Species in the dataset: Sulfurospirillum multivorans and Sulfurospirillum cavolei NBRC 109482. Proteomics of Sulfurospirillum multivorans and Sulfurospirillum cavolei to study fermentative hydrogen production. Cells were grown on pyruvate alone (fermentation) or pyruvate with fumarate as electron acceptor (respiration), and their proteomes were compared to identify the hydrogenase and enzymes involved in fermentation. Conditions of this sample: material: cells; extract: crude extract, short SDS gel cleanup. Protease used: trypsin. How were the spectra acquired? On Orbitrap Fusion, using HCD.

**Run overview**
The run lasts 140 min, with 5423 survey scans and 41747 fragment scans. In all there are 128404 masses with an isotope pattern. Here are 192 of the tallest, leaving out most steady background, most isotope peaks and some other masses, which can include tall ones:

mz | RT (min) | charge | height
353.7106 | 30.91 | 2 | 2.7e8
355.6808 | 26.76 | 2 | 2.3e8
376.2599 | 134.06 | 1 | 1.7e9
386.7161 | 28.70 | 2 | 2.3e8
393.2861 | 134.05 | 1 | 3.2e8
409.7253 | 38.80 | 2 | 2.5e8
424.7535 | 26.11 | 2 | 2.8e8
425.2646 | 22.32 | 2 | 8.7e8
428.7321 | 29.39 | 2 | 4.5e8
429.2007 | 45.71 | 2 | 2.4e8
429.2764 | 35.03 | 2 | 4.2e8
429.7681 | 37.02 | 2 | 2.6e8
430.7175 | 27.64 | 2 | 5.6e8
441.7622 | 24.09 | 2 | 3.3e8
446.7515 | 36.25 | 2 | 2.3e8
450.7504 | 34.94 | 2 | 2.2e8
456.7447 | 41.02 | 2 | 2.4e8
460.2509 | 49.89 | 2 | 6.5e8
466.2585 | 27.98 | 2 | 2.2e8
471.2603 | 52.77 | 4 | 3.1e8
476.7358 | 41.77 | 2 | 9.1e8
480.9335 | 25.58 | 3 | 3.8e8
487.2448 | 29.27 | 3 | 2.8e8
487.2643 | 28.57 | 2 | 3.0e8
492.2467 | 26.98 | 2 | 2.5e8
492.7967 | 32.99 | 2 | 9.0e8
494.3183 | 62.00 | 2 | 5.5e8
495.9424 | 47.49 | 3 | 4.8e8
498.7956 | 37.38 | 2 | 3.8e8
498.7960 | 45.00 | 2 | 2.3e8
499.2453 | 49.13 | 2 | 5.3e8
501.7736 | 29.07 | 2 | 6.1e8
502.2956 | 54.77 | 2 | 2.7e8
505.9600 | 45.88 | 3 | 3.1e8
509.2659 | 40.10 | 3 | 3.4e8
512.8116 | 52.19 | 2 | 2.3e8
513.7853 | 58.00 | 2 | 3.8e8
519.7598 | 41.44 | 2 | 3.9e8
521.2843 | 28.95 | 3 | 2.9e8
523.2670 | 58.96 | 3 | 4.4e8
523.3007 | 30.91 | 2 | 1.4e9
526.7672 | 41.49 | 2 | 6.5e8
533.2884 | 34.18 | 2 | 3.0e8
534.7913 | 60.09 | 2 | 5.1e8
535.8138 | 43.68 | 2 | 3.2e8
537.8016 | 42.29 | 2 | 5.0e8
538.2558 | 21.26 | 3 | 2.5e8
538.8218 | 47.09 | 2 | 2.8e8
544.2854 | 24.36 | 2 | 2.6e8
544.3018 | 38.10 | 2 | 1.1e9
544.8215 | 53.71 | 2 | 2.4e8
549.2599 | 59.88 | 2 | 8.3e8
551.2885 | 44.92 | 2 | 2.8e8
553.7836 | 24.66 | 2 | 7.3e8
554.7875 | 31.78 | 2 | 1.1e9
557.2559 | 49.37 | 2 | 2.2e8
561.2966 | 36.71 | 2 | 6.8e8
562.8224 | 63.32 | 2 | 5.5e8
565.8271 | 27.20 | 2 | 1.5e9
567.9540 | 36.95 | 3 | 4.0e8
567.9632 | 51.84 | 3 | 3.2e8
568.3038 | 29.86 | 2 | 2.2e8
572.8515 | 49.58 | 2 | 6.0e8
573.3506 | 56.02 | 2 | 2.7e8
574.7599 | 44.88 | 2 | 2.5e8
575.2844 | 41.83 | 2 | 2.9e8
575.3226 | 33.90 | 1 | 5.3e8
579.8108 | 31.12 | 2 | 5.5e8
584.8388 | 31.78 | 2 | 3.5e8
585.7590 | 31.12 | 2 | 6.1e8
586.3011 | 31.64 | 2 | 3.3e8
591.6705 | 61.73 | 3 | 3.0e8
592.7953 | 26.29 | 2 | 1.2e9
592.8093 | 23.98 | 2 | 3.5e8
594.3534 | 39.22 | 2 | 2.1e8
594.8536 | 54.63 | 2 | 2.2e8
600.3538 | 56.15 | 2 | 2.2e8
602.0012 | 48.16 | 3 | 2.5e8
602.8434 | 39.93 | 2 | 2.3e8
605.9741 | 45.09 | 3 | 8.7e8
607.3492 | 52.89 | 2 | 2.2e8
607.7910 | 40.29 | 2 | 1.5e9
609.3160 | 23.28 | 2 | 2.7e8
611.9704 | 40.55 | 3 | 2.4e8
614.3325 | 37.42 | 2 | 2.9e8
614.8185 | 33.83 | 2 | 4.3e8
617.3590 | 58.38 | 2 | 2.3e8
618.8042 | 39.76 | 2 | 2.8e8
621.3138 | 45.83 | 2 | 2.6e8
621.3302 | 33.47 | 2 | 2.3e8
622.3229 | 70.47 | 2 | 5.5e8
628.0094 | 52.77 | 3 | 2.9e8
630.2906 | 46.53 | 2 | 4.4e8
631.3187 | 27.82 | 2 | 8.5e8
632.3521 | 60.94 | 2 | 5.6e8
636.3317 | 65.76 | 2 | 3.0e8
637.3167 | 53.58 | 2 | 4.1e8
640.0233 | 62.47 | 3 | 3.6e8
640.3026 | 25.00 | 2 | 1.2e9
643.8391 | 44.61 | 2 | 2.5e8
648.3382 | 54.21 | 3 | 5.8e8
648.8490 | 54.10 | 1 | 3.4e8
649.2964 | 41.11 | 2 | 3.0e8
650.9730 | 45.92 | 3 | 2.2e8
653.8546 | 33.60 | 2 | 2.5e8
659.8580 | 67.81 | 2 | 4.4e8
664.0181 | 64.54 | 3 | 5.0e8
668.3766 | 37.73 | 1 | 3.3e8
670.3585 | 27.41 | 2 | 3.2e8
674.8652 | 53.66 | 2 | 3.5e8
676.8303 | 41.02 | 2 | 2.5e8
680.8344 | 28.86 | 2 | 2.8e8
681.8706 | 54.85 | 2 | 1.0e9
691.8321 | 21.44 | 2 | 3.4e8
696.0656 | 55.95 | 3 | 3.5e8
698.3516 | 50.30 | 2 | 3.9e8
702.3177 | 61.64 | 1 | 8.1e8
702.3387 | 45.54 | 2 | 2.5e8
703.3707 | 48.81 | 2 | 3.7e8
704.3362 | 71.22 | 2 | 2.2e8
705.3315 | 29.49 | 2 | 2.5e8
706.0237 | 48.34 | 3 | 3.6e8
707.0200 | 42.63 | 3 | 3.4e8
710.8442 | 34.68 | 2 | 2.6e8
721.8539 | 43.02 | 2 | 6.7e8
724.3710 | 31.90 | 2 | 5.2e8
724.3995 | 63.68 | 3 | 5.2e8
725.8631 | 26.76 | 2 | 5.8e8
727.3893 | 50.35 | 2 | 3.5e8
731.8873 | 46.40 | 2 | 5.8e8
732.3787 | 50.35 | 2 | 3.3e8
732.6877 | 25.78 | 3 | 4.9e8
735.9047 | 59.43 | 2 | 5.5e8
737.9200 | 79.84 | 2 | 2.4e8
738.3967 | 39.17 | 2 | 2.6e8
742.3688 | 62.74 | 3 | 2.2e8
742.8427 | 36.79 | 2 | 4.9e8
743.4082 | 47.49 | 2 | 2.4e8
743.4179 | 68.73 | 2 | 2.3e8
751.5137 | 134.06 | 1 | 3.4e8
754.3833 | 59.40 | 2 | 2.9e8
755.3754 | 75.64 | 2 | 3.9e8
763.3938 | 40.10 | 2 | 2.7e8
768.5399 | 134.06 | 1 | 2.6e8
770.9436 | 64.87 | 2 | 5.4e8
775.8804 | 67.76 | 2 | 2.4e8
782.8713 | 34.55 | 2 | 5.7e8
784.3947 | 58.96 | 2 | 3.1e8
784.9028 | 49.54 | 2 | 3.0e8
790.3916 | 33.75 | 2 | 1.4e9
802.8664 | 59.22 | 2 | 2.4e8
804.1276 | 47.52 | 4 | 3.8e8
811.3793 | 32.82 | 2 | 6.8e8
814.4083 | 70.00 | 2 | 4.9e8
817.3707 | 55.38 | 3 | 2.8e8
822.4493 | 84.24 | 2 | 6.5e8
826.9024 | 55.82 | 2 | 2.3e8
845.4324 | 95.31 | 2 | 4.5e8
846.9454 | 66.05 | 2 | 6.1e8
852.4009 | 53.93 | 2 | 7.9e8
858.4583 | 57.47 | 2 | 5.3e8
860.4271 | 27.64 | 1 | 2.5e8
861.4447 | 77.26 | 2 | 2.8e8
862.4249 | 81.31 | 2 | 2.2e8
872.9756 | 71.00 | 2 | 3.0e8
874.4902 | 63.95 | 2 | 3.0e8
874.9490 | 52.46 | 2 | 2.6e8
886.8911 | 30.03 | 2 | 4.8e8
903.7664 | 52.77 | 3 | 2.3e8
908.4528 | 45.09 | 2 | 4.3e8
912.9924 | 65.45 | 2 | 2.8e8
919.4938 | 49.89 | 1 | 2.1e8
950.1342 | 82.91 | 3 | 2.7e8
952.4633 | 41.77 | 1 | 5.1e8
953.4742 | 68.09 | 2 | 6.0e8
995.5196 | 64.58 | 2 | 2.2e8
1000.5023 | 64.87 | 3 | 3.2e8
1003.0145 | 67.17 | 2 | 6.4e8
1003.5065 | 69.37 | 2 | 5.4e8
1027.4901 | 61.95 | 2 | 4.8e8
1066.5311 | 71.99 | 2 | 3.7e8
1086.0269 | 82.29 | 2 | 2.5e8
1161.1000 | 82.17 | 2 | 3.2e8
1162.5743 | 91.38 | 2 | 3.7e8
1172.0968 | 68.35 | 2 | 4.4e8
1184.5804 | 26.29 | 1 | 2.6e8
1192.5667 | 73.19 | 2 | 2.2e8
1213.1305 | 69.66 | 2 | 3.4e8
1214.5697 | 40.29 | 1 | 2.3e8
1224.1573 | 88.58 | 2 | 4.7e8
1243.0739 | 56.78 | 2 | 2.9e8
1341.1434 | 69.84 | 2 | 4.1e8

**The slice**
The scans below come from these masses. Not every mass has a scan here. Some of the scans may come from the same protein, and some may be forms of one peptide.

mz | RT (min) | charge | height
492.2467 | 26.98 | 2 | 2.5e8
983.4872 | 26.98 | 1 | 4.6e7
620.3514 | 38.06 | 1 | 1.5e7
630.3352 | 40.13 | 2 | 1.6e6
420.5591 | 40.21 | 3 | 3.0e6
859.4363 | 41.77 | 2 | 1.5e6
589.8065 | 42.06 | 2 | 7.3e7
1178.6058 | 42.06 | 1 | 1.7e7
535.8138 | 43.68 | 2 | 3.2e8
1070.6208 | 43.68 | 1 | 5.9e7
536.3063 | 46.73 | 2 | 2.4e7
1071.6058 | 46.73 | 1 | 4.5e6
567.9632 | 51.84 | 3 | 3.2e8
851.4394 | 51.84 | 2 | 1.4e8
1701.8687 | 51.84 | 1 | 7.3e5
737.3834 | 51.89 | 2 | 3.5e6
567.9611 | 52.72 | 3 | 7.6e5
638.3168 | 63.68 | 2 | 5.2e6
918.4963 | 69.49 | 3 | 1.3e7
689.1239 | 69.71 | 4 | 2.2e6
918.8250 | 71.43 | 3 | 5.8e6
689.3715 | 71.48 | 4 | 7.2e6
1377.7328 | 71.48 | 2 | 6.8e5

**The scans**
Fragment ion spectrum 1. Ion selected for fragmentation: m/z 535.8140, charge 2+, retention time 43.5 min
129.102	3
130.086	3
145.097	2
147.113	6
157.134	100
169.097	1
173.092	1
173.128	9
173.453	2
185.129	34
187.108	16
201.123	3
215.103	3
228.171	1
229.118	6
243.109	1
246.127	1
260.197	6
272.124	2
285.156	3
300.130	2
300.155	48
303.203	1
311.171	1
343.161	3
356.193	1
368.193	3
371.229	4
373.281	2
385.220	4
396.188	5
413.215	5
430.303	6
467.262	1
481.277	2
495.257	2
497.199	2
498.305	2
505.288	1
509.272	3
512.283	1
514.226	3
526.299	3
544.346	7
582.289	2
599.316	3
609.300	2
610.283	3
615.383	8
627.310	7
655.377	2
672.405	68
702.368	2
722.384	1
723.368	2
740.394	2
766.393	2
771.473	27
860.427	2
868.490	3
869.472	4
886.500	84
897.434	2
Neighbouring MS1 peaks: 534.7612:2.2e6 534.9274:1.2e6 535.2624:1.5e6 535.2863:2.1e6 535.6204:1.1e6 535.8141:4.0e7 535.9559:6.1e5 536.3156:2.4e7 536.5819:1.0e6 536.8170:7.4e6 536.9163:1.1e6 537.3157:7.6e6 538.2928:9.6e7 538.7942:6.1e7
Likeliest peptide: AIDVGANGLIK 99%
Protein: Pyruvate-ferredoxin/flavodoxin oxidoreductase (por, A0AA86AQI5)
Marked peaks:
129.102 y1-H2O
130.086 y1-NH3
147.113 y1
157.134 a2
185.129 b2
187.108 int(DV-CO)
201.123 int(ID-CO)
215.103 int(DV)
229.118 int(ID)
243.109 int(GAN)
260.197 y2
272.124 int(DVG)
285.156 int(NGL)
300.130 int(GANG)
300.155 b3
343.161 int(DVGA)
356.193 int(ANGL)
373.281 y3
430.303 y4
509.272 b6-H2O
544.346 y5
615.383 y6
655.377 y7-NH3
672.405 y7
771.473 y8
868.490 y9-H2O
869.472 y9-NH3
886.500 y9

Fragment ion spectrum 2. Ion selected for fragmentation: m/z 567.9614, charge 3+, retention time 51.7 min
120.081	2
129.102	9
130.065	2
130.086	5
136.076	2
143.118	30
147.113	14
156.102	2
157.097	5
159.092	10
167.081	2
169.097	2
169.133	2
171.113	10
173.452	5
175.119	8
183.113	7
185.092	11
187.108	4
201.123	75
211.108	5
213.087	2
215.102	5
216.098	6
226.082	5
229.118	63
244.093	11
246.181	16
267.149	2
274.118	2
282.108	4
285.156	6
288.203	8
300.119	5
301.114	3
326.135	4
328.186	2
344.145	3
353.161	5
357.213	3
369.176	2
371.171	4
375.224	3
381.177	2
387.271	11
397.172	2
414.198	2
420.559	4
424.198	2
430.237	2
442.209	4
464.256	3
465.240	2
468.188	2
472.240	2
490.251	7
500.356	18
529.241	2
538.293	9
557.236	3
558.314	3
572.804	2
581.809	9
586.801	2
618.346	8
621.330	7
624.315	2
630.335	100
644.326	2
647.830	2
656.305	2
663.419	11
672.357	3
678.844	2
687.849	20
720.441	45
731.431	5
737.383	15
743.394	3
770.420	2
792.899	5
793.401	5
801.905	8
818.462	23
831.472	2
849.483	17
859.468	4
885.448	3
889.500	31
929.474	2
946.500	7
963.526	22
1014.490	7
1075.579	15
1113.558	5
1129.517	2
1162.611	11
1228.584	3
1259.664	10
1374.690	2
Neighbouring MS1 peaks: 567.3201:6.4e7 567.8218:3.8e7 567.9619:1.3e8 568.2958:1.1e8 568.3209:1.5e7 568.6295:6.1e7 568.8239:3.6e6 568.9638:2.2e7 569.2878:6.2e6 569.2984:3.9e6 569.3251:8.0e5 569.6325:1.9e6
Likeliest peptide: VEVDPSWASLKDEVK 99%
Protein: Pyruvate-ferredoxin/flavodoxin oxidoreductase (por, A0AA86AQI5)
Marked peaks:
129.102 y1-H2O
130.086 y1-NH3
147.113 y1
157.097 int(PS-CO)
159.092 immonium W
167.081 int(PS-H2O)
185.092 int(PS)
187.108 int(VD-CO)
201.123 a2
211.108 b2-H2O
213.087 int(DP)
215.102 int(VD)
229.118 b2
246.181 y2
274.118 int(SW)
282.108 int(DPS-H2O)
300.119 int(DPS)
326.135 int(EVD-H2O)
328.186 b3
344.145 int(EVD)
353.161 int(PSW-H2O)
357.213 y3-H2O
371.171 int(PSW)
375.224 y3
442.209 int(PSWA)
472.240 y4-H2O
490.251 y4
529.241 int(PSWAS)
538.293 y9 2+
572.804 y10-H2O 2+
581.809 y10 2+
618.346 y5
621.330 y11-H2O 2+
630.335 y11 2+
678.844 y12-H2O 2+
687.849 y12 2+
731.431 y6
737.383 y13 2+
792.899 y14-H2O 2+
793.401 y14-H2O 2+ iso1
801.905 y14 2+
818.462 y7
889.500 y8
1075.579 y9
1162.611 y10
1259.664 y11
1374.690 y12

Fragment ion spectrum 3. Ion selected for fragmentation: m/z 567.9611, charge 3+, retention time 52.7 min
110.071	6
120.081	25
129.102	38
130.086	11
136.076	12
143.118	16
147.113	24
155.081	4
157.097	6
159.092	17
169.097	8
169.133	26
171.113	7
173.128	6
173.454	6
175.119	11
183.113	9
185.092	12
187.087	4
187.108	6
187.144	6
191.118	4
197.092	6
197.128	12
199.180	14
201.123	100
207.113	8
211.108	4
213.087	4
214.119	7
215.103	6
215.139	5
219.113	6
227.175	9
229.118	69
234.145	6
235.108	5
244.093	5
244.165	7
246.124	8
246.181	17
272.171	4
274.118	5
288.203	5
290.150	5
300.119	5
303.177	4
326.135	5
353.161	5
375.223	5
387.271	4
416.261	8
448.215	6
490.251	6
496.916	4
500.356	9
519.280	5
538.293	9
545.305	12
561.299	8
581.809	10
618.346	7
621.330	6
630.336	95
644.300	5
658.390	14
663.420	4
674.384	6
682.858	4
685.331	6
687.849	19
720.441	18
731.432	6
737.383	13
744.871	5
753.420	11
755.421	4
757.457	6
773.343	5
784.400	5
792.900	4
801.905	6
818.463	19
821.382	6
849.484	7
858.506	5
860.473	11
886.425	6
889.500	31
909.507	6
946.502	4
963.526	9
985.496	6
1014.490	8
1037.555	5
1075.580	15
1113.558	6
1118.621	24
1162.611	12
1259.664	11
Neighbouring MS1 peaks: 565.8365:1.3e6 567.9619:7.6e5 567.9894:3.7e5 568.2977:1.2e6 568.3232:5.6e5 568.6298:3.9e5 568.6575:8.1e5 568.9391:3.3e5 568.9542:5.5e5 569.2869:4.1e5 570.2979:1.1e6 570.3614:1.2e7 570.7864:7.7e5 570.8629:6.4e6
The same precursor as scan 2. Recurring here: scan 2's y9 2+, y10, y10 2+, y11, y11 2+, y12 2+, y13 2+ and y14 2+.
Likeliest peptide: VEVDPSWASLKDEVK 99%
Protein: Pyruvate-ferredoxin/flavodoxin oxidoreductase (por, A0AA86AQI5)
Marked peaks:
129.102 y1-H2O
130.086 y1-NH3
147.113 y1
157.097 int(PS-CO)
159.092 immonium W
185.092 int(PS)
187.108 int(VD-CO)
201.123 a2
211.108 b2-H2O
213.087 int(DP)
215.103 int(VD)
229.118 b2
246.124 int(SW-CO)
246.181 y2
274.118 int(SW)
300.119 int(DPS)
375.223 y3
490.251 y4
538.293 y9 2+
581.809 y10 2+
618.346 y5
621.330 y11-H2O 2+
630.336 y11 2+
687.849 y12 2+
731.432 y6
737.383 y13 2+
792.900 y14-H2O 2+
801.905 y14 2+
818.463 y7
889.500 y8
1075.580 y9
1162.611 y10
1259.664 y11

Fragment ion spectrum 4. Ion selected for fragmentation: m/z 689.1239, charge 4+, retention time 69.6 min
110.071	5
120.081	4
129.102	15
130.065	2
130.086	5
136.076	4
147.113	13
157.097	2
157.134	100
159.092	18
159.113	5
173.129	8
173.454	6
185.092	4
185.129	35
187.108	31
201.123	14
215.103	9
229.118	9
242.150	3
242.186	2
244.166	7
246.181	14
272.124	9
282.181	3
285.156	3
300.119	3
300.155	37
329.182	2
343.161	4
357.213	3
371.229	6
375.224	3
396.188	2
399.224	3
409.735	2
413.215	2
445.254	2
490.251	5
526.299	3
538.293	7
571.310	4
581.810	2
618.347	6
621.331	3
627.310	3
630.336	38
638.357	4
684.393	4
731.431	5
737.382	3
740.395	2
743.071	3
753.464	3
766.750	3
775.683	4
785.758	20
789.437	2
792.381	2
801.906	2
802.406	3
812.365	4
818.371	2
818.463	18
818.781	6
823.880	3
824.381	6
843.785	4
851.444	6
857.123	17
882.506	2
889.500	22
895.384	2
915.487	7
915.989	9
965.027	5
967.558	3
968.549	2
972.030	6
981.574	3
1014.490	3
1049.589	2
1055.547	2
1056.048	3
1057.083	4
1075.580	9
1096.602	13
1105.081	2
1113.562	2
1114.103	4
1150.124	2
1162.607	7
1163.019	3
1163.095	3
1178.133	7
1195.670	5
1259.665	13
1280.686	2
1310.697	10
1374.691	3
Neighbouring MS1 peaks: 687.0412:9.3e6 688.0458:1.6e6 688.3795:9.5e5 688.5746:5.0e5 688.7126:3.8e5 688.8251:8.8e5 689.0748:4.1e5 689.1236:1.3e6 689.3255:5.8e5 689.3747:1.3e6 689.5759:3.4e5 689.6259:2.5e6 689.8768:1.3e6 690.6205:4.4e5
Against scan 2, the neutral mass is about 1051.60 Da heavier. The peaks in common include scan 2's y9 2+, y10, y10 2+, y11, y11 2+, y12, y13 2+ and y14 2+.
Likeliest peptide: AIDVGANGLIKVEVDPSWASLKDEVK 99%
Protein: Pyruvate-ferredoxin/flavodoxin oxidoreductase (por, A0AA86AQI5)
Marked peaks:
129.102 y1-H2O
130.086 y1-NH3
147.113 y1
157.097 int(VG)
157.134 a2
159.092 immonium W
173.129 int(SL-CO)
185.092 int(PS)
185.129 b2
187.108 int(DV-CO)
201.123 int(SL)
215.103 int(DV)
229.118 int(ID)
242.186 int(IK)
246.181 y2
272.124 int(DVG)
285.156 int(NGL)
300.119 int(DPS)
300.155 b3
343.161 int(DVGA)
357.213 y3-H2O
371.229 a4
375.224 y3
399.224 b4
409.735 y7 2+
445.254 y8 2+
490.251 y4
538.293 y9 2+
581.810 y10 2+
618.347 y5
621.331 y11-H2O 2+
630.336 y11 2+
731.431 y6
737.382 y13 2+
743.071 y20 3+
766.750 y21 3+
785.758 y22 3+
801.906 y14 2+
802.406 y14 2+ iso1
818.463 y7
818.781 y23 3+
851.444 y15 2+
857.123 y24 3+
889.500 y8
915.487 y16 2+
915.989 y16 2+ iso1
972.030 y17 2+
1057.083 y19 2+
1075.580 y9
1114.103 y20 2+
1162.607 y10
1178.133 y22 2+
1259.665 y11
1374.691 y12

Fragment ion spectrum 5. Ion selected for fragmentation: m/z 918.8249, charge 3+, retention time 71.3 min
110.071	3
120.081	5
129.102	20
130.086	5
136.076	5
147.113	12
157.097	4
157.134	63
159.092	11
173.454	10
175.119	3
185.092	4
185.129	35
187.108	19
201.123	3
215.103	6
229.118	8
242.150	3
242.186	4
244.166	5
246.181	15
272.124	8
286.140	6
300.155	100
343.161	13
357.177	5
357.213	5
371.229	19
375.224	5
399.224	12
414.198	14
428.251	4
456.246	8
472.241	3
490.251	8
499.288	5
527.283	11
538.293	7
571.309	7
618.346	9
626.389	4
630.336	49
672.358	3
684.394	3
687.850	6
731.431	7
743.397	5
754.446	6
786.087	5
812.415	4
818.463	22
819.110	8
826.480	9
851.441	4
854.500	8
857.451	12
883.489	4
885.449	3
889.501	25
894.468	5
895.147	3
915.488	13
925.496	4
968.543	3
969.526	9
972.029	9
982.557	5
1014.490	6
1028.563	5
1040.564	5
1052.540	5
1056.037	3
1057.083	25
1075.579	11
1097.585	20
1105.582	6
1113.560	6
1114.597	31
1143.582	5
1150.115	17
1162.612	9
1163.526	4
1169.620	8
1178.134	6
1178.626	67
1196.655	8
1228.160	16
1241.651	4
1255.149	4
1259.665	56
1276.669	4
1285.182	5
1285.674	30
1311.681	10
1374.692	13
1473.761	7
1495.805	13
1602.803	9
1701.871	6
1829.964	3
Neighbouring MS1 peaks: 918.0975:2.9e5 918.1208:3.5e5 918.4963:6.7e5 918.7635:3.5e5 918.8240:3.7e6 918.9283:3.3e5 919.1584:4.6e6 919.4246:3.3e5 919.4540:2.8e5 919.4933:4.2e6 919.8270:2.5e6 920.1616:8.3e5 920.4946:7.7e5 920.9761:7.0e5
Compared with scan 4, the neutral mass is about 0.99 Da heavier. The peaks in common include scan 4's y10, y11, y11 2+, y12, y15 2+, y16 2+, y17 2+ and y19 2+. Moved by the same mass, divided by the ion's charge: scan 4's y20 2+ to 1114.597, y22 2+ to 1178.626, y23 3+ to 819.110, y24 3+ to 857.451.
Likeliest peptide: AIDVGAN[+0.9840]GLIKVEVDPSWASLKDEVK 99%
Protein: Pyruvate-ferredoxin/flavodoxin oxidoreductase (por, A0AA86AQI5)
Marked peaks:
129.102 y1-H2O
130.086 y1-NH3
147.113 y1
157.097 int(VG)
157.134 a2
159.092 immonium W
185.092 int(PS)
185.129 b2
187.108 int(DV-CO)
201.123 int(SL)
215.103 int(DV)
229.118 int(ID)
242.186 int(IK)
246.181 y2
272.124 int(DVG)
286.140 int(N[+0.9840]GL)
300.155 b3
343.161 int(DVGA)
357.177 int(AN[+0.9840]GL)
357.213 y3-H2O
371.229 a4
375.224 y3
399.224 b4
428.251 a5
456.246 b5
472.241 y4-H2O
490.251 y4
499.288 a6
527.283 b6
538.293 y9 2+
618.346 y5
630.336 y11 2+
687.850 y12 2+
731.431 y6
812.415 b9
818.463 y7
819.110 y23 3+
851.441 y15 2+
857.451 y24 3+
889.501 y8
895.147 y25 3+
915.488 y16 2+
925.496 b10
972.029 y17 2+
1028.563 y18 2+
1057.083 y19 2+
1075.579 y9
1105.582 y20-H2O 2+
1114.597 y20 2+
1150.115 y21 2+
1162.612 y10
1169.620 y22-H2O 2+
1178.626 y22 2+
1228.160 y23 2+
1241.651 y11-H2O
1255.149 b24 2+
1259.665 y11
1276.669 y24-H2O 2+
1285.674 y24 2+
1374.692 y12
1473.761 y13
1495.805 b15
1602.803 y14
1701.871 y15
1829.964 y16

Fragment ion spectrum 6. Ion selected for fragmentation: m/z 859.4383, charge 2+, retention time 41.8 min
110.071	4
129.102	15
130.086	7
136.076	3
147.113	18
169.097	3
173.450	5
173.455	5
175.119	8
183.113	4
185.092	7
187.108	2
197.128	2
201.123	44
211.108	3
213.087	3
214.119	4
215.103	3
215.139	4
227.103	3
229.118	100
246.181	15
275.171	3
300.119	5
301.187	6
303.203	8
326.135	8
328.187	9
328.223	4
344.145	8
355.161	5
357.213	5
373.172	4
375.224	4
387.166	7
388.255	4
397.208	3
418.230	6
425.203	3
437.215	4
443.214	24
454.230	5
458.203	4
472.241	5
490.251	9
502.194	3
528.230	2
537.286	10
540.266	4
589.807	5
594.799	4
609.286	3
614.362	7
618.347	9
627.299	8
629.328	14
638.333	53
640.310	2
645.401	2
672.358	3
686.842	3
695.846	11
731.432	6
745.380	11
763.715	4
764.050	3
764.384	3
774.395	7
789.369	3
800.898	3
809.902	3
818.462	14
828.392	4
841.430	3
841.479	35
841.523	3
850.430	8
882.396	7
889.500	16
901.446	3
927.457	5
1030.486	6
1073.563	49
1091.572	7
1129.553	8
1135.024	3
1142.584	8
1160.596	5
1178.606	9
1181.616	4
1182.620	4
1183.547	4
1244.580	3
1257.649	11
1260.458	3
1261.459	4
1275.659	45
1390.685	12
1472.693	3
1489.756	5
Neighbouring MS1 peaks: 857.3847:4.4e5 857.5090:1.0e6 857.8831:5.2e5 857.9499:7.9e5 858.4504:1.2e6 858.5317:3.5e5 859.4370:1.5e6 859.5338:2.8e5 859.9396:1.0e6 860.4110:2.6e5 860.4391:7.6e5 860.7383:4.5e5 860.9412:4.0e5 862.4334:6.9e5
Compared with scan 2, the neutral mass is about 16.00 Da heavier. Shared peaks include that scan's y1, y2, y3, y4, y5, y6, y7 and y8. Moved by the same mass, divided by the ion's charge: that scan's y9 to 1091.572, y10 to 1178.606, y10 2+ to 589.807, y11 to 1275.659, y11 2+ to 638.333.
Likeliest peptide: VEVDPSW[+15.9949]ASLKDEVK 90%
Protein: Pyruvate-ferredoxin/flavodoxin oxidoreductase (por, A0AA86AQI5)
Marked peaks:
129.102 y1-H2O
130.086 y1-NH3
147.113 y1
185.092 int(PS)
187.108 int(VD-CO)
201.123 a2
211.108 b2-H2O
213.087 int(DP)
215.103 int(VD)
229.118 b2
246.181 y2
300.119 int(DPS)
326.135 int(EVD-H2O)
328.187 b3
344.145 int(EVD)
355.161 int(KDE-H2O)
357.213 y3-H2O
373.172 int(KDE)
375.224 y3
387.166 int(PSW[+15.9949])
425.203 b4-H2O
443.214 b4
458.203 int(PSW[+15.9949]A)
472.241 y4-H2O
490.251 y4
502.194 int(DPSW[+15.9949])
537.286 y9-H2O 2+
540.266 b5
589.807 y10 2+
609.286 b6-H2O
618.347 y5
627.299 b6
629.328 y11-H2O 2+
638.333 y11 2+
686.842 y12-H2O 2+
695.846 y12 2+
731.432 y6
745.380 y13 2+
800.898 y14-H2O 2+
809.902 y14 2+
818.462 y7
850.430 precursor-H2O 2+
882.396 b8-H2O
889.500 y8
1073.563 y9-H2O
1091.572 y9
1160.596 y10-H2O
1178.606 y10
1257.649 y11-H2O
1275.659 y11
1390.685 y12
1472.693 b13
1489.756 y13

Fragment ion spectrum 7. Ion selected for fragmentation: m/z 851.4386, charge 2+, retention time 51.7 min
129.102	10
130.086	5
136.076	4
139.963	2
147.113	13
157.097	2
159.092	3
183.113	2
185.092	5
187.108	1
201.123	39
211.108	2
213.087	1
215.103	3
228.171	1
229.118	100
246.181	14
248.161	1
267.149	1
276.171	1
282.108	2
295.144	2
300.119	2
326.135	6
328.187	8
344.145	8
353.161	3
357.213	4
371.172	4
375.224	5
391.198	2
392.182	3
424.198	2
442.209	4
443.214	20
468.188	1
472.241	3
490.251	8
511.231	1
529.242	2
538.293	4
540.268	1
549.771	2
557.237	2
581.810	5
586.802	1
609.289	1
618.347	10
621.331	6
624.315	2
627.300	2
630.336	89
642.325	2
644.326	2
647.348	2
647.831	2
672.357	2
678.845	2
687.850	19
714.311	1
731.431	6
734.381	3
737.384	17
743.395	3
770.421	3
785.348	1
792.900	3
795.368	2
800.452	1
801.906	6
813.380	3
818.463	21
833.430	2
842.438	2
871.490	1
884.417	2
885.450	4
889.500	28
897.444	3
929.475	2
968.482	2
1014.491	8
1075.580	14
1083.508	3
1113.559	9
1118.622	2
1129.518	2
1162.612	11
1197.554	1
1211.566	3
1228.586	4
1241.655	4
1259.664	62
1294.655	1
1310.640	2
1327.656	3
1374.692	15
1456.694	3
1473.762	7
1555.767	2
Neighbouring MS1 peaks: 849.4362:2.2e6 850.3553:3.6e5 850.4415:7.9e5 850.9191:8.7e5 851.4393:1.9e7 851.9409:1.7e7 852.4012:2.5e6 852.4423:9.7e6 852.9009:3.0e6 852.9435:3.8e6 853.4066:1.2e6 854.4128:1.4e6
The same neutral mass as scan 2, at another charge and at about the same time. Recurring here: that scan's y10, y10 2+, y11, y11 2+, y12, y12 2+, y13 2+ and y14 2+.
Likeliest peptide: VEVDPSWASLKDEVK 99%
Protein: Pyruvate-ferredoxin/flavodoxin oxidoreductase (por, A0AA86AQI5)
Marked peaks:
129.102 y1-H2O
130.086 y1-NH3
147.113 y1
157.097 int(PS-CO)
159.092 immonium W
185.092 int(PS)
187.108 int(VD-CO)
201.123 a2
211.108 b2-H2O
213.087 int(DP)
215.103 int(VD)
228.171 y2-H2O
229.118 b2
246.181 y2
282.108 int(DPS-H2O)
300.119 int(DPS)
326.135 int(EVD-H2O)
328.187 b3
344.145 int(EVD)
353.161 int(PSW-H2O)
357.213 y3-H2O
371.172 int(PSW)
375.224 y3
442.209 int(PSWA)
443.214 b4
472.241 y4-H2O
490.251 y4
529.242 int(PSWAS)
538.293 y9 2+
540.268 b5
581.810 y10 2+
609.289 b6-H2O
618.347 y5
621.331 y11-H2O 2+
627.300 b6
630.336 y11 2+
642.325 int(PSWASL)
678.845 y12-H2O 2+
687.850 y12 2+
731.431 y6
737.384 y13 2+
792.900 y14-H2O 2+
795.368 b7-H2O
800.452 y7-H2O
801.906 y14 2+
813.380 b7
818.463 y7
842.438 precursor-H2O 2+
871.490 y8-H2O
884.417 b8
889.500 y8
1075.580 y9
1162.612 y10
1241.655 y11-H2O
1259.664 y11
1310.640 b12-NH3
1327.656 b12
1374.692 y12
1456.694 b13
1473.762 y13
1555.767 b14
Probably mixed in: DIYVQDAYSGGSLASR (2+, m/z 851.41): b3 392.182, y7 647.348, y8 734.381, y9 897.444, y10 968.482, y11 1083.508, y12 1211.566

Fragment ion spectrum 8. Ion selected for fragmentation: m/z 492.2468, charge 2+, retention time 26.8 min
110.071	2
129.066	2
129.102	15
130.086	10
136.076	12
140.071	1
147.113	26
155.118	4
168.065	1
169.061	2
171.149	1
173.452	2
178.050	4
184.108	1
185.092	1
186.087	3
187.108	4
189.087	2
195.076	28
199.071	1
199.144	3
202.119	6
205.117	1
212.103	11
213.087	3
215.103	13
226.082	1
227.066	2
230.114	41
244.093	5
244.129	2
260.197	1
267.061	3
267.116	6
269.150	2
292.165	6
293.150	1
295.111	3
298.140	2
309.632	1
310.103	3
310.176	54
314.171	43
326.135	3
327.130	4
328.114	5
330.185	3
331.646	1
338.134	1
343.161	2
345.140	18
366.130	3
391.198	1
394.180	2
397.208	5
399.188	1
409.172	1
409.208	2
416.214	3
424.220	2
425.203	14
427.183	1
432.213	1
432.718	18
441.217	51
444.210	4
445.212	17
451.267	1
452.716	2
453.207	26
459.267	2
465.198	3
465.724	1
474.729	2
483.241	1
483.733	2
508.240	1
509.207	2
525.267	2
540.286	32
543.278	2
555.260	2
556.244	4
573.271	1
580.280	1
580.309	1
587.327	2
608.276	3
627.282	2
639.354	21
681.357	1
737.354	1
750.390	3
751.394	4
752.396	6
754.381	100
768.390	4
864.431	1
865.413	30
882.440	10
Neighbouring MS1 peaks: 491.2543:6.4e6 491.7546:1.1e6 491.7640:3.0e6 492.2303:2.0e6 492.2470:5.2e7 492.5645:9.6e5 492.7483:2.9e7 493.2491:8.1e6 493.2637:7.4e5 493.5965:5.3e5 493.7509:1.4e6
Likeliest peptide: TQDVVMYK 99%
Protein: Pyruvate-ferredoxin/flavodoxin oxidoreductase (por, A0AA86AQI5)
Marked peaks:
129.102 y1-H2O
130.086 y1-NH3
136.076 immonium Y
147.113 y1
171.149 int(VV-CO)
187.108 int(DV-CO)
199.144 int(VV)
202.119 a2
212.103 b2-H2O
213.087 b2-NH3
215.103 int(DV)
230.114 b2
244.093 int(QD)
267.116 int(MY-CO)
292.165 y2-H2O
293.150 y2-NH3
295.111 int(MY)
310.176 y2
314.171 int(DVV)
327.130 b3-H2O
328.114 b3-NH3
330.185 int(VVM)
343.161 int(QDV)
345.140 b3
416.214 a4
427.183 b4-NH3
432.718 y7-H2O 2+
441.217 y3
444.210 b4
445.212 int(DVVM)
483.241 precursor-H2O 2+
483.733 precursor-NH3 2+
525.267 b5-H2O
540.286 y4
543.278 b5
639.354 y5
737.354 y6-NH3
754.381 y6
864.431 y7-H2O
865.413 y7-NH3
882.440 y7
Probably mixed in: VMYQGNLR (2+, m/z 490.75): b3 394.180, y4 459.267, y5 587.327, y6 750.390

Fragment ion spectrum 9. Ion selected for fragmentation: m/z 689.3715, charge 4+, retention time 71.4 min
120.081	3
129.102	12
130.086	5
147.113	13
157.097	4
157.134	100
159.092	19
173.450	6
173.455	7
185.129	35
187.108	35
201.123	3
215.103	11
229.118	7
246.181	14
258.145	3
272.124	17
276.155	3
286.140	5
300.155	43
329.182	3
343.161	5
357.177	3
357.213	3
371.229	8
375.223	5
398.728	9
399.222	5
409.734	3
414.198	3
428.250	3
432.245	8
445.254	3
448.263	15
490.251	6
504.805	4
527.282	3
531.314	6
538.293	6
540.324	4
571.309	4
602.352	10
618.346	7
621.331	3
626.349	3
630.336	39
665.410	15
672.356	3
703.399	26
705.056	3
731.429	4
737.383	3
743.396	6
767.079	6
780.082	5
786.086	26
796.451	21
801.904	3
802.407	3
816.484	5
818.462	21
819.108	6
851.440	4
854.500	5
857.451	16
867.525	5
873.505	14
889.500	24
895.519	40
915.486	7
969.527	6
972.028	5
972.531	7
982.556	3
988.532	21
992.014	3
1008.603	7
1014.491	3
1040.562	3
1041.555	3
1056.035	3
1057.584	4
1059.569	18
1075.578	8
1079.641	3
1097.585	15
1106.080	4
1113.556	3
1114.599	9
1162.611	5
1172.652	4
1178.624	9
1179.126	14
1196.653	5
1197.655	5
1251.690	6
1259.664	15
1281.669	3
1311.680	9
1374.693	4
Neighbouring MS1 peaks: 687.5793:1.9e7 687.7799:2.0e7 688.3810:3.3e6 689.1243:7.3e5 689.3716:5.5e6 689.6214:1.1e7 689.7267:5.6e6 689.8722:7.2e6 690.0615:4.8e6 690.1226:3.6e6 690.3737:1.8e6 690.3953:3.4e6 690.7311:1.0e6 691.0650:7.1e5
The same neutral mass as scan 5, in a different charge state and at about the same time. The peaks in common include that scan's y12, y15 2+, y16 2+, y17 2+, y20 2+, y22 2+, y23 3+ and y24 3+.
Likeliest peptide: AIDVGAN[+0.9840]GLIKVEVDPSWASLKDEVK 90%
Protein: Pyruvate-ferredoxin/flavodoxin oxidoreductase (por, A0AA86AQI5)
Marked peaks:
129.102 y1-H2O
130.086 y1-NH3
147.113 y1
157.097 int(VG)
157.134 a2
159.092 immonium W
185.129 b2
187.108 int(DV-CO)
201.123 int(SL)
215.103 int(DV)
229.118 int(ID)
246.181 y2
272.124 int(DVG)
286.140 int(N[+0.9840]GL)
300.155 b3
343.161 int(DVGA)
357.177 int(AN[+0.9840]GL)
357.213 y3-H2O
371.229 a4
375.223 y3
399.222 b4
409.734 y7 2+
445.254 y8 2+
490.251 y4
527.282 b6
538.293 y9 2+
618.346 y5
621.331 y11-H2O 2+
630.336 y11 2+
705.056 y19 3+
731.429 y6
737.383 y13 2+
743.396 y20 3+
767.079 y21 3+
786.086 y22 3+
801.904 y14 2+
802.407 y14 2+ iso1
818.462 y7
819.108 y23 3+
851.440 y15 2+
857.451 y24 3+
889.500 y8
915.486 y16 2+
972.028 y17 2+
972.531 y17 2+ iso1
1075.578 y9
1106.080 y20-NH3 2+
1114.599 y20 2+
1162.611 y10
1178.624 y22 2+
1179.126 y22 2+ iso1
1259.664 y11
1374.693 y12

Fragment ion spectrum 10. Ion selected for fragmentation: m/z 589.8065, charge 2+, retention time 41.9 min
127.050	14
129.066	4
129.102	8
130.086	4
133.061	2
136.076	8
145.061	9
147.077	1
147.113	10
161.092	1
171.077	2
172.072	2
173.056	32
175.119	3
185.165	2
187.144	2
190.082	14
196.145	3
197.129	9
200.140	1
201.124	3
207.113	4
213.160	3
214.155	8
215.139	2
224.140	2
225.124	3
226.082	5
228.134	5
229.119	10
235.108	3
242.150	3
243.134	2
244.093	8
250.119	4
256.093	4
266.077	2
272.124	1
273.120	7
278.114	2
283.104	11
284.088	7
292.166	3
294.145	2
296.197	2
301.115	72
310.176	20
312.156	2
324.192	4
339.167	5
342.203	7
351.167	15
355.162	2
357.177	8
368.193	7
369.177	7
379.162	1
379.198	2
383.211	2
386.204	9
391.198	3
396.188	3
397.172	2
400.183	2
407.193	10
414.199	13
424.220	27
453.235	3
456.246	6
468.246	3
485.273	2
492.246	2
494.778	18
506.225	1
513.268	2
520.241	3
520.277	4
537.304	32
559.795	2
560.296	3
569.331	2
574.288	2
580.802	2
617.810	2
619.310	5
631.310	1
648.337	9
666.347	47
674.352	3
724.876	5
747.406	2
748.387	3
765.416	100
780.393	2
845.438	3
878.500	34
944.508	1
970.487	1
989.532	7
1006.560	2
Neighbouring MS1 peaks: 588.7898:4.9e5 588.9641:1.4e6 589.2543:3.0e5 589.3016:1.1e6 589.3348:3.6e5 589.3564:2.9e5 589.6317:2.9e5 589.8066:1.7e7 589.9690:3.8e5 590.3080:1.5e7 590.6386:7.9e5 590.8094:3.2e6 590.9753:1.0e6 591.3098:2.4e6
Likeliest peptide: GDQIVELNYK 99%
Protein: Pyruvate-ferredoxin/flavodoxin oxidoreductase (por, A0AA86AQI5)
Marked peaks:
129.102 y1-H2O
130.086 y1-NH3
136.076 immonium Y
145.061 a2
147.113 y1
173.056 b2
185.165 int(IV-CO)
200.140 int(LN-CO)
201.124 int(VE-CO)
213.160 int(IV)
214.155 int(QI-CO)
215.139 int(EL-CO)
225.124 int(EL-H2O)
228.134 int(LN)
229.119 int(VE)
242.150 int(QI)
243.134 int(EL)
244.093 int(DQ)
250.119 int(NY-CO)
273.120 a3
278.114 int(NY)
283.104 b3-H2O
284.088 b3-NH3
292.166 y2-H2O
301.115 b3
310.176 y2
324.192 int(IVE-H2O)
342.203 int(IVE)
357.177 int(DQI)
383.211 y6 2+
386.204 a4
391.198 int(LNY)
396.188 b4-H2O
397.172 b4-NH3
407.193 y3-NH3
414.199 b4
424.220 y3
456.246 int(DQIV)
485.273 a5
494.778 y8-H2O 2+
513.268 b5
520.241 int(ELNY)
520.277 y4-NH3
537.304 y4
580.802 precursor-H2O 2+
648.337 y5-H2O
666.347 y5
747.406 y6-H2O
748.387 y6-NH3
765.416 y6
878.500 y7
989.532 y8-NH3
1006.560 y8

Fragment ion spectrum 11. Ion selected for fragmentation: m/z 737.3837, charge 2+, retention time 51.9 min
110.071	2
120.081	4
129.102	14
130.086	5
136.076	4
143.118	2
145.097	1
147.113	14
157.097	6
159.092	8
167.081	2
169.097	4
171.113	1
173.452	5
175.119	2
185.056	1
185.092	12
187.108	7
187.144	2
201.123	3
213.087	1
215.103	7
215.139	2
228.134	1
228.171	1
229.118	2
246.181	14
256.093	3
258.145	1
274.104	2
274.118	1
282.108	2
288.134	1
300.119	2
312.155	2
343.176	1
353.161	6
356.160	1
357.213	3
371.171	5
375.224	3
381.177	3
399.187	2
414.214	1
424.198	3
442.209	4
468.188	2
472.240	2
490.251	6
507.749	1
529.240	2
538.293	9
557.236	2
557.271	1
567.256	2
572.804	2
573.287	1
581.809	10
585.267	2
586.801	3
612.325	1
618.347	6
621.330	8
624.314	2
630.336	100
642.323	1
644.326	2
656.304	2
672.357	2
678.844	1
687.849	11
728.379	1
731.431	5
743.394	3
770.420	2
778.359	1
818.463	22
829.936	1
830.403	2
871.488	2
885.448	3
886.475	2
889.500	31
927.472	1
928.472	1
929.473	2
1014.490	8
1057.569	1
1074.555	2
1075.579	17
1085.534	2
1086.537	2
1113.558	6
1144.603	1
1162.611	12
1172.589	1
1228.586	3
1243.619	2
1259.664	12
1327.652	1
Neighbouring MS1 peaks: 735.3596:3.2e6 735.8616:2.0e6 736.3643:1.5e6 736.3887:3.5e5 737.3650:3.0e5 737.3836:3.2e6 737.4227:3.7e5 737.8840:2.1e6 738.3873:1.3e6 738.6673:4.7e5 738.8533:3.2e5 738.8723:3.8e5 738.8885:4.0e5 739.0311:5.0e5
Relative to scan 3, this peptide measures about 228.11 Da lighter. Shared peaks include scan 3's y8, y9, y9 2+, y10, y10 2+, y11, y11 2+ and y12 2+.
Likeliest peptide: VDPSWASLKDEVK 99%
Protein: Pyruvate-ferredoxin/flavodoxin oxidoreductase (por, A0AA86AQI5)
Marked peaks:
129.102 y1-H2O
130.086 y1-NH3
147.113 y1
157.097 int(PS-CO)
159.092 immonium W
167.081 int(PS-H2O)
185.092 int(PS)
187.108 a2
201.123 int(SL)
213.087 int(DP)
215.103 b2
228.171 y2-H2O
229.118 int(EV)
246.181 y2
274.118 int(SW)
282.108 int(DPS-H2O)
300.119 int(DPS)
312.155 b3
353.161 int(PSW-H2O)
357.213 y3-H2O
371.171 int(PSW)
375.224 y3
381.177 b4-H2O
399.187 b4
442.209 int(PSWA)
472.240 y4-H2O
490.251 y4
529.240 int(PSWAS)
538.293 y9 2+
557.271 a5
567.256 b5-H2O
572.804 y10-H2O 2+
581.809 y10 2+
585.267 b5
618.347 y5
621.330 y11-H2O 2+
630.336 y11 2+
642.323 int(PSWASL)
656.304 b6
678.844 y12-H2O 2+
687.849 y12 2+
728.379 precursor-H2O 2+
731.431 y6
818.463 y7
871.488 y8-H2O
889.500 y8
1057.569 y9-H2O
1075.579 y9
1144.603 y10-H2O
1162.611 y10
1228.586 b11
1259.664 y11
1327.652 b12

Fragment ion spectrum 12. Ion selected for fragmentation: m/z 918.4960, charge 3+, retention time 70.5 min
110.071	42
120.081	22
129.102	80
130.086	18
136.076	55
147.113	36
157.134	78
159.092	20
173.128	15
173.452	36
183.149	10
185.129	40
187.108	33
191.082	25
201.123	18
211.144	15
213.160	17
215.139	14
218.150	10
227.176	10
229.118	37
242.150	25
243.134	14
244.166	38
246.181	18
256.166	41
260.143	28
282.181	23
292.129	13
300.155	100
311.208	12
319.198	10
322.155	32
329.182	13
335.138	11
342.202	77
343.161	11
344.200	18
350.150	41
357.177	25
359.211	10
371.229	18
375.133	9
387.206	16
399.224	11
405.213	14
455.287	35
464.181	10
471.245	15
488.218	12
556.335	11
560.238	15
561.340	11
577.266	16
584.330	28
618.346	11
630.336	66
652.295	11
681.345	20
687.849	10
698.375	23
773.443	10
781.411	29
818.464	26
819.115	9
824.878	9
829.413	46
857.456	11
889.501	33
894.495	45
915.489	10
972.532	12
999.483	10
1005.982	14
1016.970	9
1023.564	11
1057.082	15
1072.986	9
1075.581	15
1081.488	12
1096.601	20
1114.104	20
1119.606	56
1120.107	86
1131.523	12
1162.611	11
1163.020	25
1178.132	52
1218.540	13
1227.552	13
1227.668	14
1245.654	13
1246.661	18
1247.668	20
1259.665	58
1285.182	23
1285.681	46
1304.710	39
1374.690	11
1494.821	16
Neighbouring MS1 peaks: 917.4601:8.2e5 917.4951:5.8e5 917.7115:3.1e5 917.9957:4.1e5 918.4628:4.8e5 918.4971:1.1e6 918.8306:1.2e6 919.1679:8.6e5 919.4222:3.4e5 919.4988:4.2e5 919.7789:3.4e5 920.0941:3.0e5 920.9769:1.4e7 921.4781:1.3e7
The same neutral mass as scan 4, in a different charge state. Shared peaks include that scan's y10, y11, y11 2+, y12, y16 2+, y19 2+, y20 2+ and y22 2+.
Likeliest peptide: AIDVGANGLIKVEVDPSWASLKDEVK 99%
Protein: Pyruvate-ferredoxin/flavodoxin oxidoreductase (por, A0AA86AQI5)
Marked peaks:
129.102 y1-H2O
130.086 y1-NH3
147.113 y1
157.134 a2
159.092 immonium W
185.129 b2
246.181 y2
300.155 b3
343.161 int(DVGA)
371.229 a4
399.224 b4
618.346 y5
630.336 y11 2+
687.849 y12 2+
818.464 y7
889.501 y8
915.489 y16 2+
1057.082 y19 2+
1075.581 y9
1114.104 y20 2+
1162.611 y10
1178.132 y22 2+
1227.668 y23 2+
1245.654 b24-H2O 2+
1259.665 y11
1285.182 y24 2+
1285.681 y24 2+ iso1
1374.690 y12
1494.821 b15

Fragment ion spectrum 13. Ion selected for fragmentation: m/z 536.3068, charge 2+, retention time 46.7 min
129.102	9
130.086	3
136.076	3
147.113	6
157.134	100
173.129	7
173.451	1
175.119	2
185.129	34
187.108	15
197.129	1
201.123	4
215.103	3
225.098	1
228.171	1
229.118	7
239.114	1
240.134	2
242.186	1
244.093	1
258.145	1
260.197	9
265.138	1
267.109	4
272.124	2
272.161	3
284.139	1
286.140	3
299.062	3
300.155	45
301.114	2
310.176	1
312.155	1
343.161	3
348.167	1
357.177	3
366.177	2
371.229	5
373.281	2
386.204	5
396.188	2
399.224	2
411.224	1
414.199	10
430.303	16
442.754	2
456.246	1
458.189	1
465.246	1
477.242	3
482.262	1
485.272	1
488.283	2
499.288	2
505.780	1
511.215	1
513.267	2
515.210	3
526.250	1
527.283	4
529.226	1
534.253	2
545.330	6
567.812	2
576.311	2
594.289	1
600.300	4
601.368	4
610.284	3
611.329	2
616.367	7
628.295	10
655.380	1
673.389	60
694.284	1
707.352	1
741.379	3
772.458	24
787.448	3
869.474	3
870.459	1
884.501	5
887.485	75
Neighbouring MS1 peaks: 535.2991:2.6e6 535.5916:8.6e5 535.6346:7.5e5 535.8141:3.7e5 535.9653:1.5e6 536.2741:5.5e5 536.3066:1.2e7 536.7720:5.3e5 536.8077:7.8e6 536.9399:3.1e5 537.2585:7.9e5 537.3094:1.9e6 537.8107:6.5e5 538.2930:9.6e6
Against scan 1, the neutral mass is about 0.99 Da heavier. Recurring here: that scan's b2, b3, y1, y2, y3 and y4. Moved by the same mass: scan 1's y5 to 545.330, y6 to 616.367, y7 to 673.389, y8 to 772.458, y9 to 887.485.
Likeliest peptide: AIDVGAN[+0.9840]GLIK 99%
Protein: Pyruvate-ferredoxin/flavodoxin oxidoreductase (por, A0AA86AQI5)
Marked peaks:
129.102 y1-H2O
130.086 y1-NH3
147.113 y1
157.134 a2
185.129 b2
187.108 int(DV-CO)
201.123 int(ID-CO)
215.103 int(DV)
229.118 int(ID)
242.186 y2-H2O
244.093 int(GAN[+0.9840])
260.197 y2
272.124 int(DVG)
272.161 a3
286.140 int(N[+0.9840]GL)
300.155 b3
301.114 int(GAN[+0.9840]G)
343.161 int(DVGA)
357.177 int(AN[+0.9840]GL)
371.229 a4
373.281 y3
399.224 b4
430.303 y4
456.246 b5
499.288 a6
527.283 b6
545.330 y5
616.367 y6
673.389 y7
772.458 y8
869.474 y9-H2O
870.459 y9-NH3
887.485 y9

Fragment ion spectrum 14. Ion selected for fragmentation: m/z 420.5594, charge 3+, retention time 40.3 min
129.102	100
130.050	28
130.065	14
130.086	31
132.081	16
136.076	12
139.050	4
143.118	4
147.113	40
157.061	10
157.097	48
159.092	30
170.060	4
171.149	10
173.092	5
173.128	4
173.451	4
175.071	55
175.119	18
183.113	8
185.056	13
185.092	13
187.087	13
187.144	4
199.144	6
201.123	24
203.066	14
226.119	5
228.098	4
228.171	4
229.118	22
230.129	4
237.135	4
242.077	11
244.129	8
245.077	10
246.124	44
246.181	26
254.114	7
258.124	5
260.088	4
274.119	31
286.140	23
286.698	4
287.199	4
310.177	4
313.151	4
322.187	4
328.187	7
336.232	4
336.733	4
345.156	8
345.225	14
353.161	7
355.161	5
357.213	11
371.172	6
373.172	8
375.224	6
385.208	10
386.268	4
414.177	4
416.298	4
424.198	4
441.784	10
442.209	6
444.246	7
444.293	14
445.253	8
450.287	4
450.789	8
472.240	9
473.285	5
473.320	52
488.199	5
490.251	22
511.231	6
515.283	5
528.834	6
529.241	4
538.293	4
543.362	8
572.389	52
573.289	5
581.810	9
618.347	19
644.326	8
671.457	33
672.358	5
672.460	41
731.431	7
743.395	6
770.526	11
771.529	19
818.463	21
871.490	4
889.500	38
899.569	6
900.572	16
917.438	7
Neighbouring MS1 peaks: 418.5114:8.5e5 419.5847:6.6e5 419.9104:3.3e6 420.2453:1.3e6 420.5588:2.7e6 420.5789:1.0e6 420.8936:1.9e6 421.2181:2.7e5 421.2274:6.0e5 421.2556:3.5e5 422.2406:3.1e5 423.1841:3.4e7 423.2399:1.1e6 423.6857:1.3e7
Relative to scan 11, this peptide measures about 214.10 Da lighter. Recurring here: that scan's y3, y4, y5, y6, y7, y8, y9 2+ and y10 2+. Shifted by that mass: scan 11's b4 to 185.092 (b2 here), b5 to 371.172 (b3 here), b6 to 442.209 (b4 here).
Likeliest peptide: PSWASLKDEVK 99%
Protein: Pyruvate-ferredoxin/flavodoxin oxidoreductase (por, A0AA86AQI5)
Marked peaks:
129.102 y1-H2O
130.086 y1-NH3
147.113 y1
157.097 a2
159.092 immonium W
185.092 b2
228.171 y2-H2O
246.181 y2
345.156 int(SWA)
353.161 b3-H2O
355.161 int(KDE-H2O)
357.213 y3-H2O
371.172 b3
373.172 int(KDE)
375.224 y3
424.198 b4-H2O
442.209 b4
444.246 int(SLKD)
445.253 y8 2+
472.240 y4-H2O
490.251 y4
511.231 b5-H2O
529.241 b5
538.293 y9 2+
581.810 y10 2+
618.347 y5
731.431 y6
818.463 y7
871.490 y8-H2O
889.500 y8

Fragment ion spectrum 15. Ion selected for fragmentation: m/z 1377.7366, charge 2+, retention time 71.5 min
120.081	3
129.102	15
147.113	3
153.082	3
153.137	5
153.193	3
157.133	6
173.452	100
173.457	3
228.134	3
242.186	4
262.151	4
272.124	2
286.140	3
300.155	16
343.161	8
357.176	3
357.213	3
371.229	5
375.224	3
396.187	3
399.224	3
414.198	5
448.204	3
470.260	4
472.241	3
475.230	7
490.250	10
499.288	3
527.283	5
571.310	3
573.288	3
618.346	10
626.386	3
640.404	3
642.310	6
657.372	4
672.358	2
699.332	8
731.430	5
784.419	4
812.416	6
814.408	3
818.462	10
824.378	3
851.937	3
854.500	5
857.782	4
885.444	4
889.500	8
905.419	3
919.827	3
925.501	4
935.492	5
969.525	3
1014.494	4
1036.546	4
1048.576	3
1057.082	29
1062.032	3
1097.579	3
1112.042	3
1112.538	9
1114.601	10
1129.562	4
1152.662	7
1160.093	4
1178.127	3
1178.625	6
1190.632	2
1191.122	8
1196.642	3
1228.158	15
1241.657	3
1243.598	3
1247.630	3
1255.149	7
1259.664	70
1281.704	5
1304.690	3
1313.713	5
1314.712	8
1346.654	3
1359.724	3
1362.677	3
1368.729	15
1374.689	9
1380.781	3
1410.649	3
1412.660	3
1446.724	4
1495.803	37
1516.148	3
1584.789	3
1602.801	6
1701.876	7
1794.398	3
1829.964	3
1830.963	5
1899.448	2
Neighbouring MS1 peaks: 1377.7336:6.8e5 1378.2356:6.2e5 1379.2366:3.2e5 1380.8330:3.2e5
Same neutral mass as scan 9, at another charge and at about the same time. Recurring here: that scan's y5, y6, y7, y8, y11, y12, y20 2+ and y22 2+.
Likeliest peptide: AIDVGAN[+0.9840]GLIKVEVDPSWASLKDEVK 99%
Protein: Pyruvate-ferredoxin/flavodoxin oxidoreductase (por, A0AA86AQI5)
Marked peaks:
129.102 y1-H2O
147.113 y1
157.133 a2
228.134 int(VGA)
242.186 int(IK)
272.124 int(DVG)
286.140 int(N[+0.9840]GL)
300.155 b3
343.161 int(DVGA)
357.176 int(AN[+0.9840]GL)
357.213 y3-H2O
371.229 a4
375.224 y3
399.224 b4
472.241 y4-H2O
490.250 y4
499.288 a6
527.283 b6
618.346 y5
642.310 b7
699.332 b8
731.430 y6
784.419 a9
812.416 b9
818.462 y7
889.500 y8
925.501 b10
1048.576 y19-NH3 2+
1057.082 y19 2+
1114.601 y20 2+
1152.662 b12
1178.625 y22 2+
1190.632 b23 2+
1228.158 y23 2+
1241.657 y11-H2O
1255.149 b24 2+
1259.664 y11
1281.704 b13
1304.690 b25 2+
1368.729 precursor-H2O 2+
1374.689 y12
1380.781 b14
1495.803 b15
1584.789 y14-H2O
1602.801 y14
1701.876 y15
1829.964 y16
1830.963 y16 iso1

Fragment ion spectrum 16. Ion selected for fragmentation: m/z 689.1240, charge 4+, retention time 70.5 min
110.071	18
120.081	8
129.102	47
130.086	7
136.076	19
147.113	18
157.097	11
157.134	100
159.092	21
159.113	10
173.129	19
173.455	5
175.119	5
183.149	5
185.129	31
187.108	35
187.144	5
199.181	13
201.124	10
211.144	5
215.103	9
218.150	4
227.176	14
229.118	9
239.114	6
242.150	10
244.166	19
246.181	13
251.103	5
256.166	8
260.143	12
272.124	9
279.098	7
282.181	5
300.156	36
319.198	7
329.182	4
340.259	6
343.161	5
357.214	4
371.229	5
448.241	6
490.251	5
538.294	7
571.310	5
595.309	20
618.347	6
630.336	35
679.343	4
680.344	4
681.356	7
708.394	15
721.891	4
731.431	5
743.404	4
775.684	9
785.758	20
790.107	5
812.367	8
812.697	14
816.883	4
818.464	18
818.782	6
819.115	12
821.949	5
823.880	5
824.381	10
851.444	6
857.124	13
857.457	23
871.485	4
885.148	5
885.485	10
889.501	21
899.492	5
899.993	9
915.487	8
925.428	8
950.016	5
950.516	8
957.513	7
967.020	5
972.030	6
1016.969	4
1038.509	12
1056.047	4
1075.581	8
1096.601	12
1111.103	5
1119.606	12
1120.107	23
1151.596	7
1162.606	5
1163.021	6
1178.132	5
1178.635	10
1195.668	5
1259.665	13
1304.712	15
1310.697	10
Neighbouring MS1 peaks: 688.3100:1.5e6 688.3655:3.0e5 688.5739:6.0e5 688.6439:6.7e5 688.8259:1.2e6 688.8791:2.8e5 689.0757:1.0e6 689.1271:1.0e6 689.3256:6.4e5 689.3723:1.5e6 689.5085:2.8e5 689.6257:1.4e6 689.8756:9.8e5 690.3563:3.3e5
Same precursor as scan 4. Recurring here: that scan's y11 2+, y15 2+, y16 2+, y17 2+, y22 2+, y22 3+, y23 3+ and y24 3+.
Likeliest peptide: AIDVGANGLIKVEVDPSWASLKDEVK 99%
Protein: Pyruvate-ferredoxin/flavodoxin oxidoreductase (por, A0AA86AQI5)
Marked peaks:
129.102 y1-H2O
130.086 y1-NH3
147.113 y1
157.134 a2
159.092 immonium W
185.129 b2
246.181 y2
272.124 int(DVG)
300.156 b3
343.161 int(DVGA)
357.214 y3-H2O
490.251 y4
538.294 y9 2+
618.347 y5
630.336 y11 2+
679.343 y12-NH3 2+
680.344 b8-H2O
731.431 y6
785.758 y22 3+
818.464 y7
818.782 y23 3+
819.115 y23 3+ iso1
851.444 y15 2+
857.124 y24 3+
857.457 y24 3+ iso1
871.485 y8-H2O
889.501 y8
915.487 y16 2+
972.030 y17 2+
1075.581 y9
1162.606 y10
1178.132 y22 2+
1178.635 y22 2+ iso1
1259.665 y11

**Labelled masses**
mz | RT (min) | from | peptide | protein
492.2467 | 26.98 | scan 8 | TQDVVMYK | por
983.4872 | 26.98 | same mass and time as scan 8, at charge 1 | TQDVVMYK | por
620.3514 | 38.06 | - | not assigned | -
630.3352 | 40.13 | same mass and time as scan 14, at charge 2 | PSWASLKDEVK | por
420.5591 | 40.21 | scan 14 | PSWASLKDEVK | por
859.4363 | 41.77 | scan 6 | VEVDPSW[+15.9949]ASLKDEVK | por
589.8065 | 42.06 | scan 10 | GDQIVELNYK | por
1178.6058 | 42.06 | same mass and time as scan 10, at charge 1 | GDQIVELNYK | por
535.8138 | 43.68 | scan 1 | AIDVGANGLIK | por
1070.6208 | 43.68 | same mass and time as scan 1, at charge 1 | AIDVGANGLIK | por
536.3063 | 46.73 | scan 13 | AIDVGAN[+0.9840]GLIK | por
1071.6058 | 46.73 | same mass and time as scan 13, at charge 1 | AIDVGAN[+0.9840]GLIK | por
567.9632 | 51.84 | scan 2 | VEVDPSWASLKDEVK | por
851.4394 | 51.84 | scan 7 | VEVDPSWASLKDEVK | por
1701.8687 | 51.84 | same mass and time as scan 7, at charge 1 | VEVDPSWASLKDEVK | por
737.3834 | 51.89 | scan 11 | VDPSWASLKDEVK | por
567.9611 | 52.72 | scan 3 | VEVDPSWASLKDEVK | por
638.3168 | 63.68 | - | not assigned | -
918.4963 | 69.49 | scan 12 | AIDVGANGLIKVEVDPSWASLKDEVK | por
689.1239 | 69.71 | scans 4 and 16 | AIDVGANGLIKVEVDPSWASLKDEVK | por
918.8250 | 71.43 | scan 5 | AIDVGAN[+0.9840]GLIKVEVDPSWASLKDEVK | por
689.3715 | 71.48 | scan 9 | AIDVGAN[+0.9840]GLIKVEVDPSWASLKDEVK | por
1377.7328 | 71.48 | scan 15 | AIDVGAN[+0.9840]GLIKVEVDPSWASLKDEVK | por

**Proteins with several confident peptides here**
- Scans 1, 2, 3, 4, 5, 6, 7, 8, 9, 10, 11, 12, 13, 14, 15 and 16: 7 peptides of Pyruvate-ferredoxin/flavodoxin oxidoreductase (por, A0AA86AQI5). These scans cover residues 593-636 of its 1187 residues.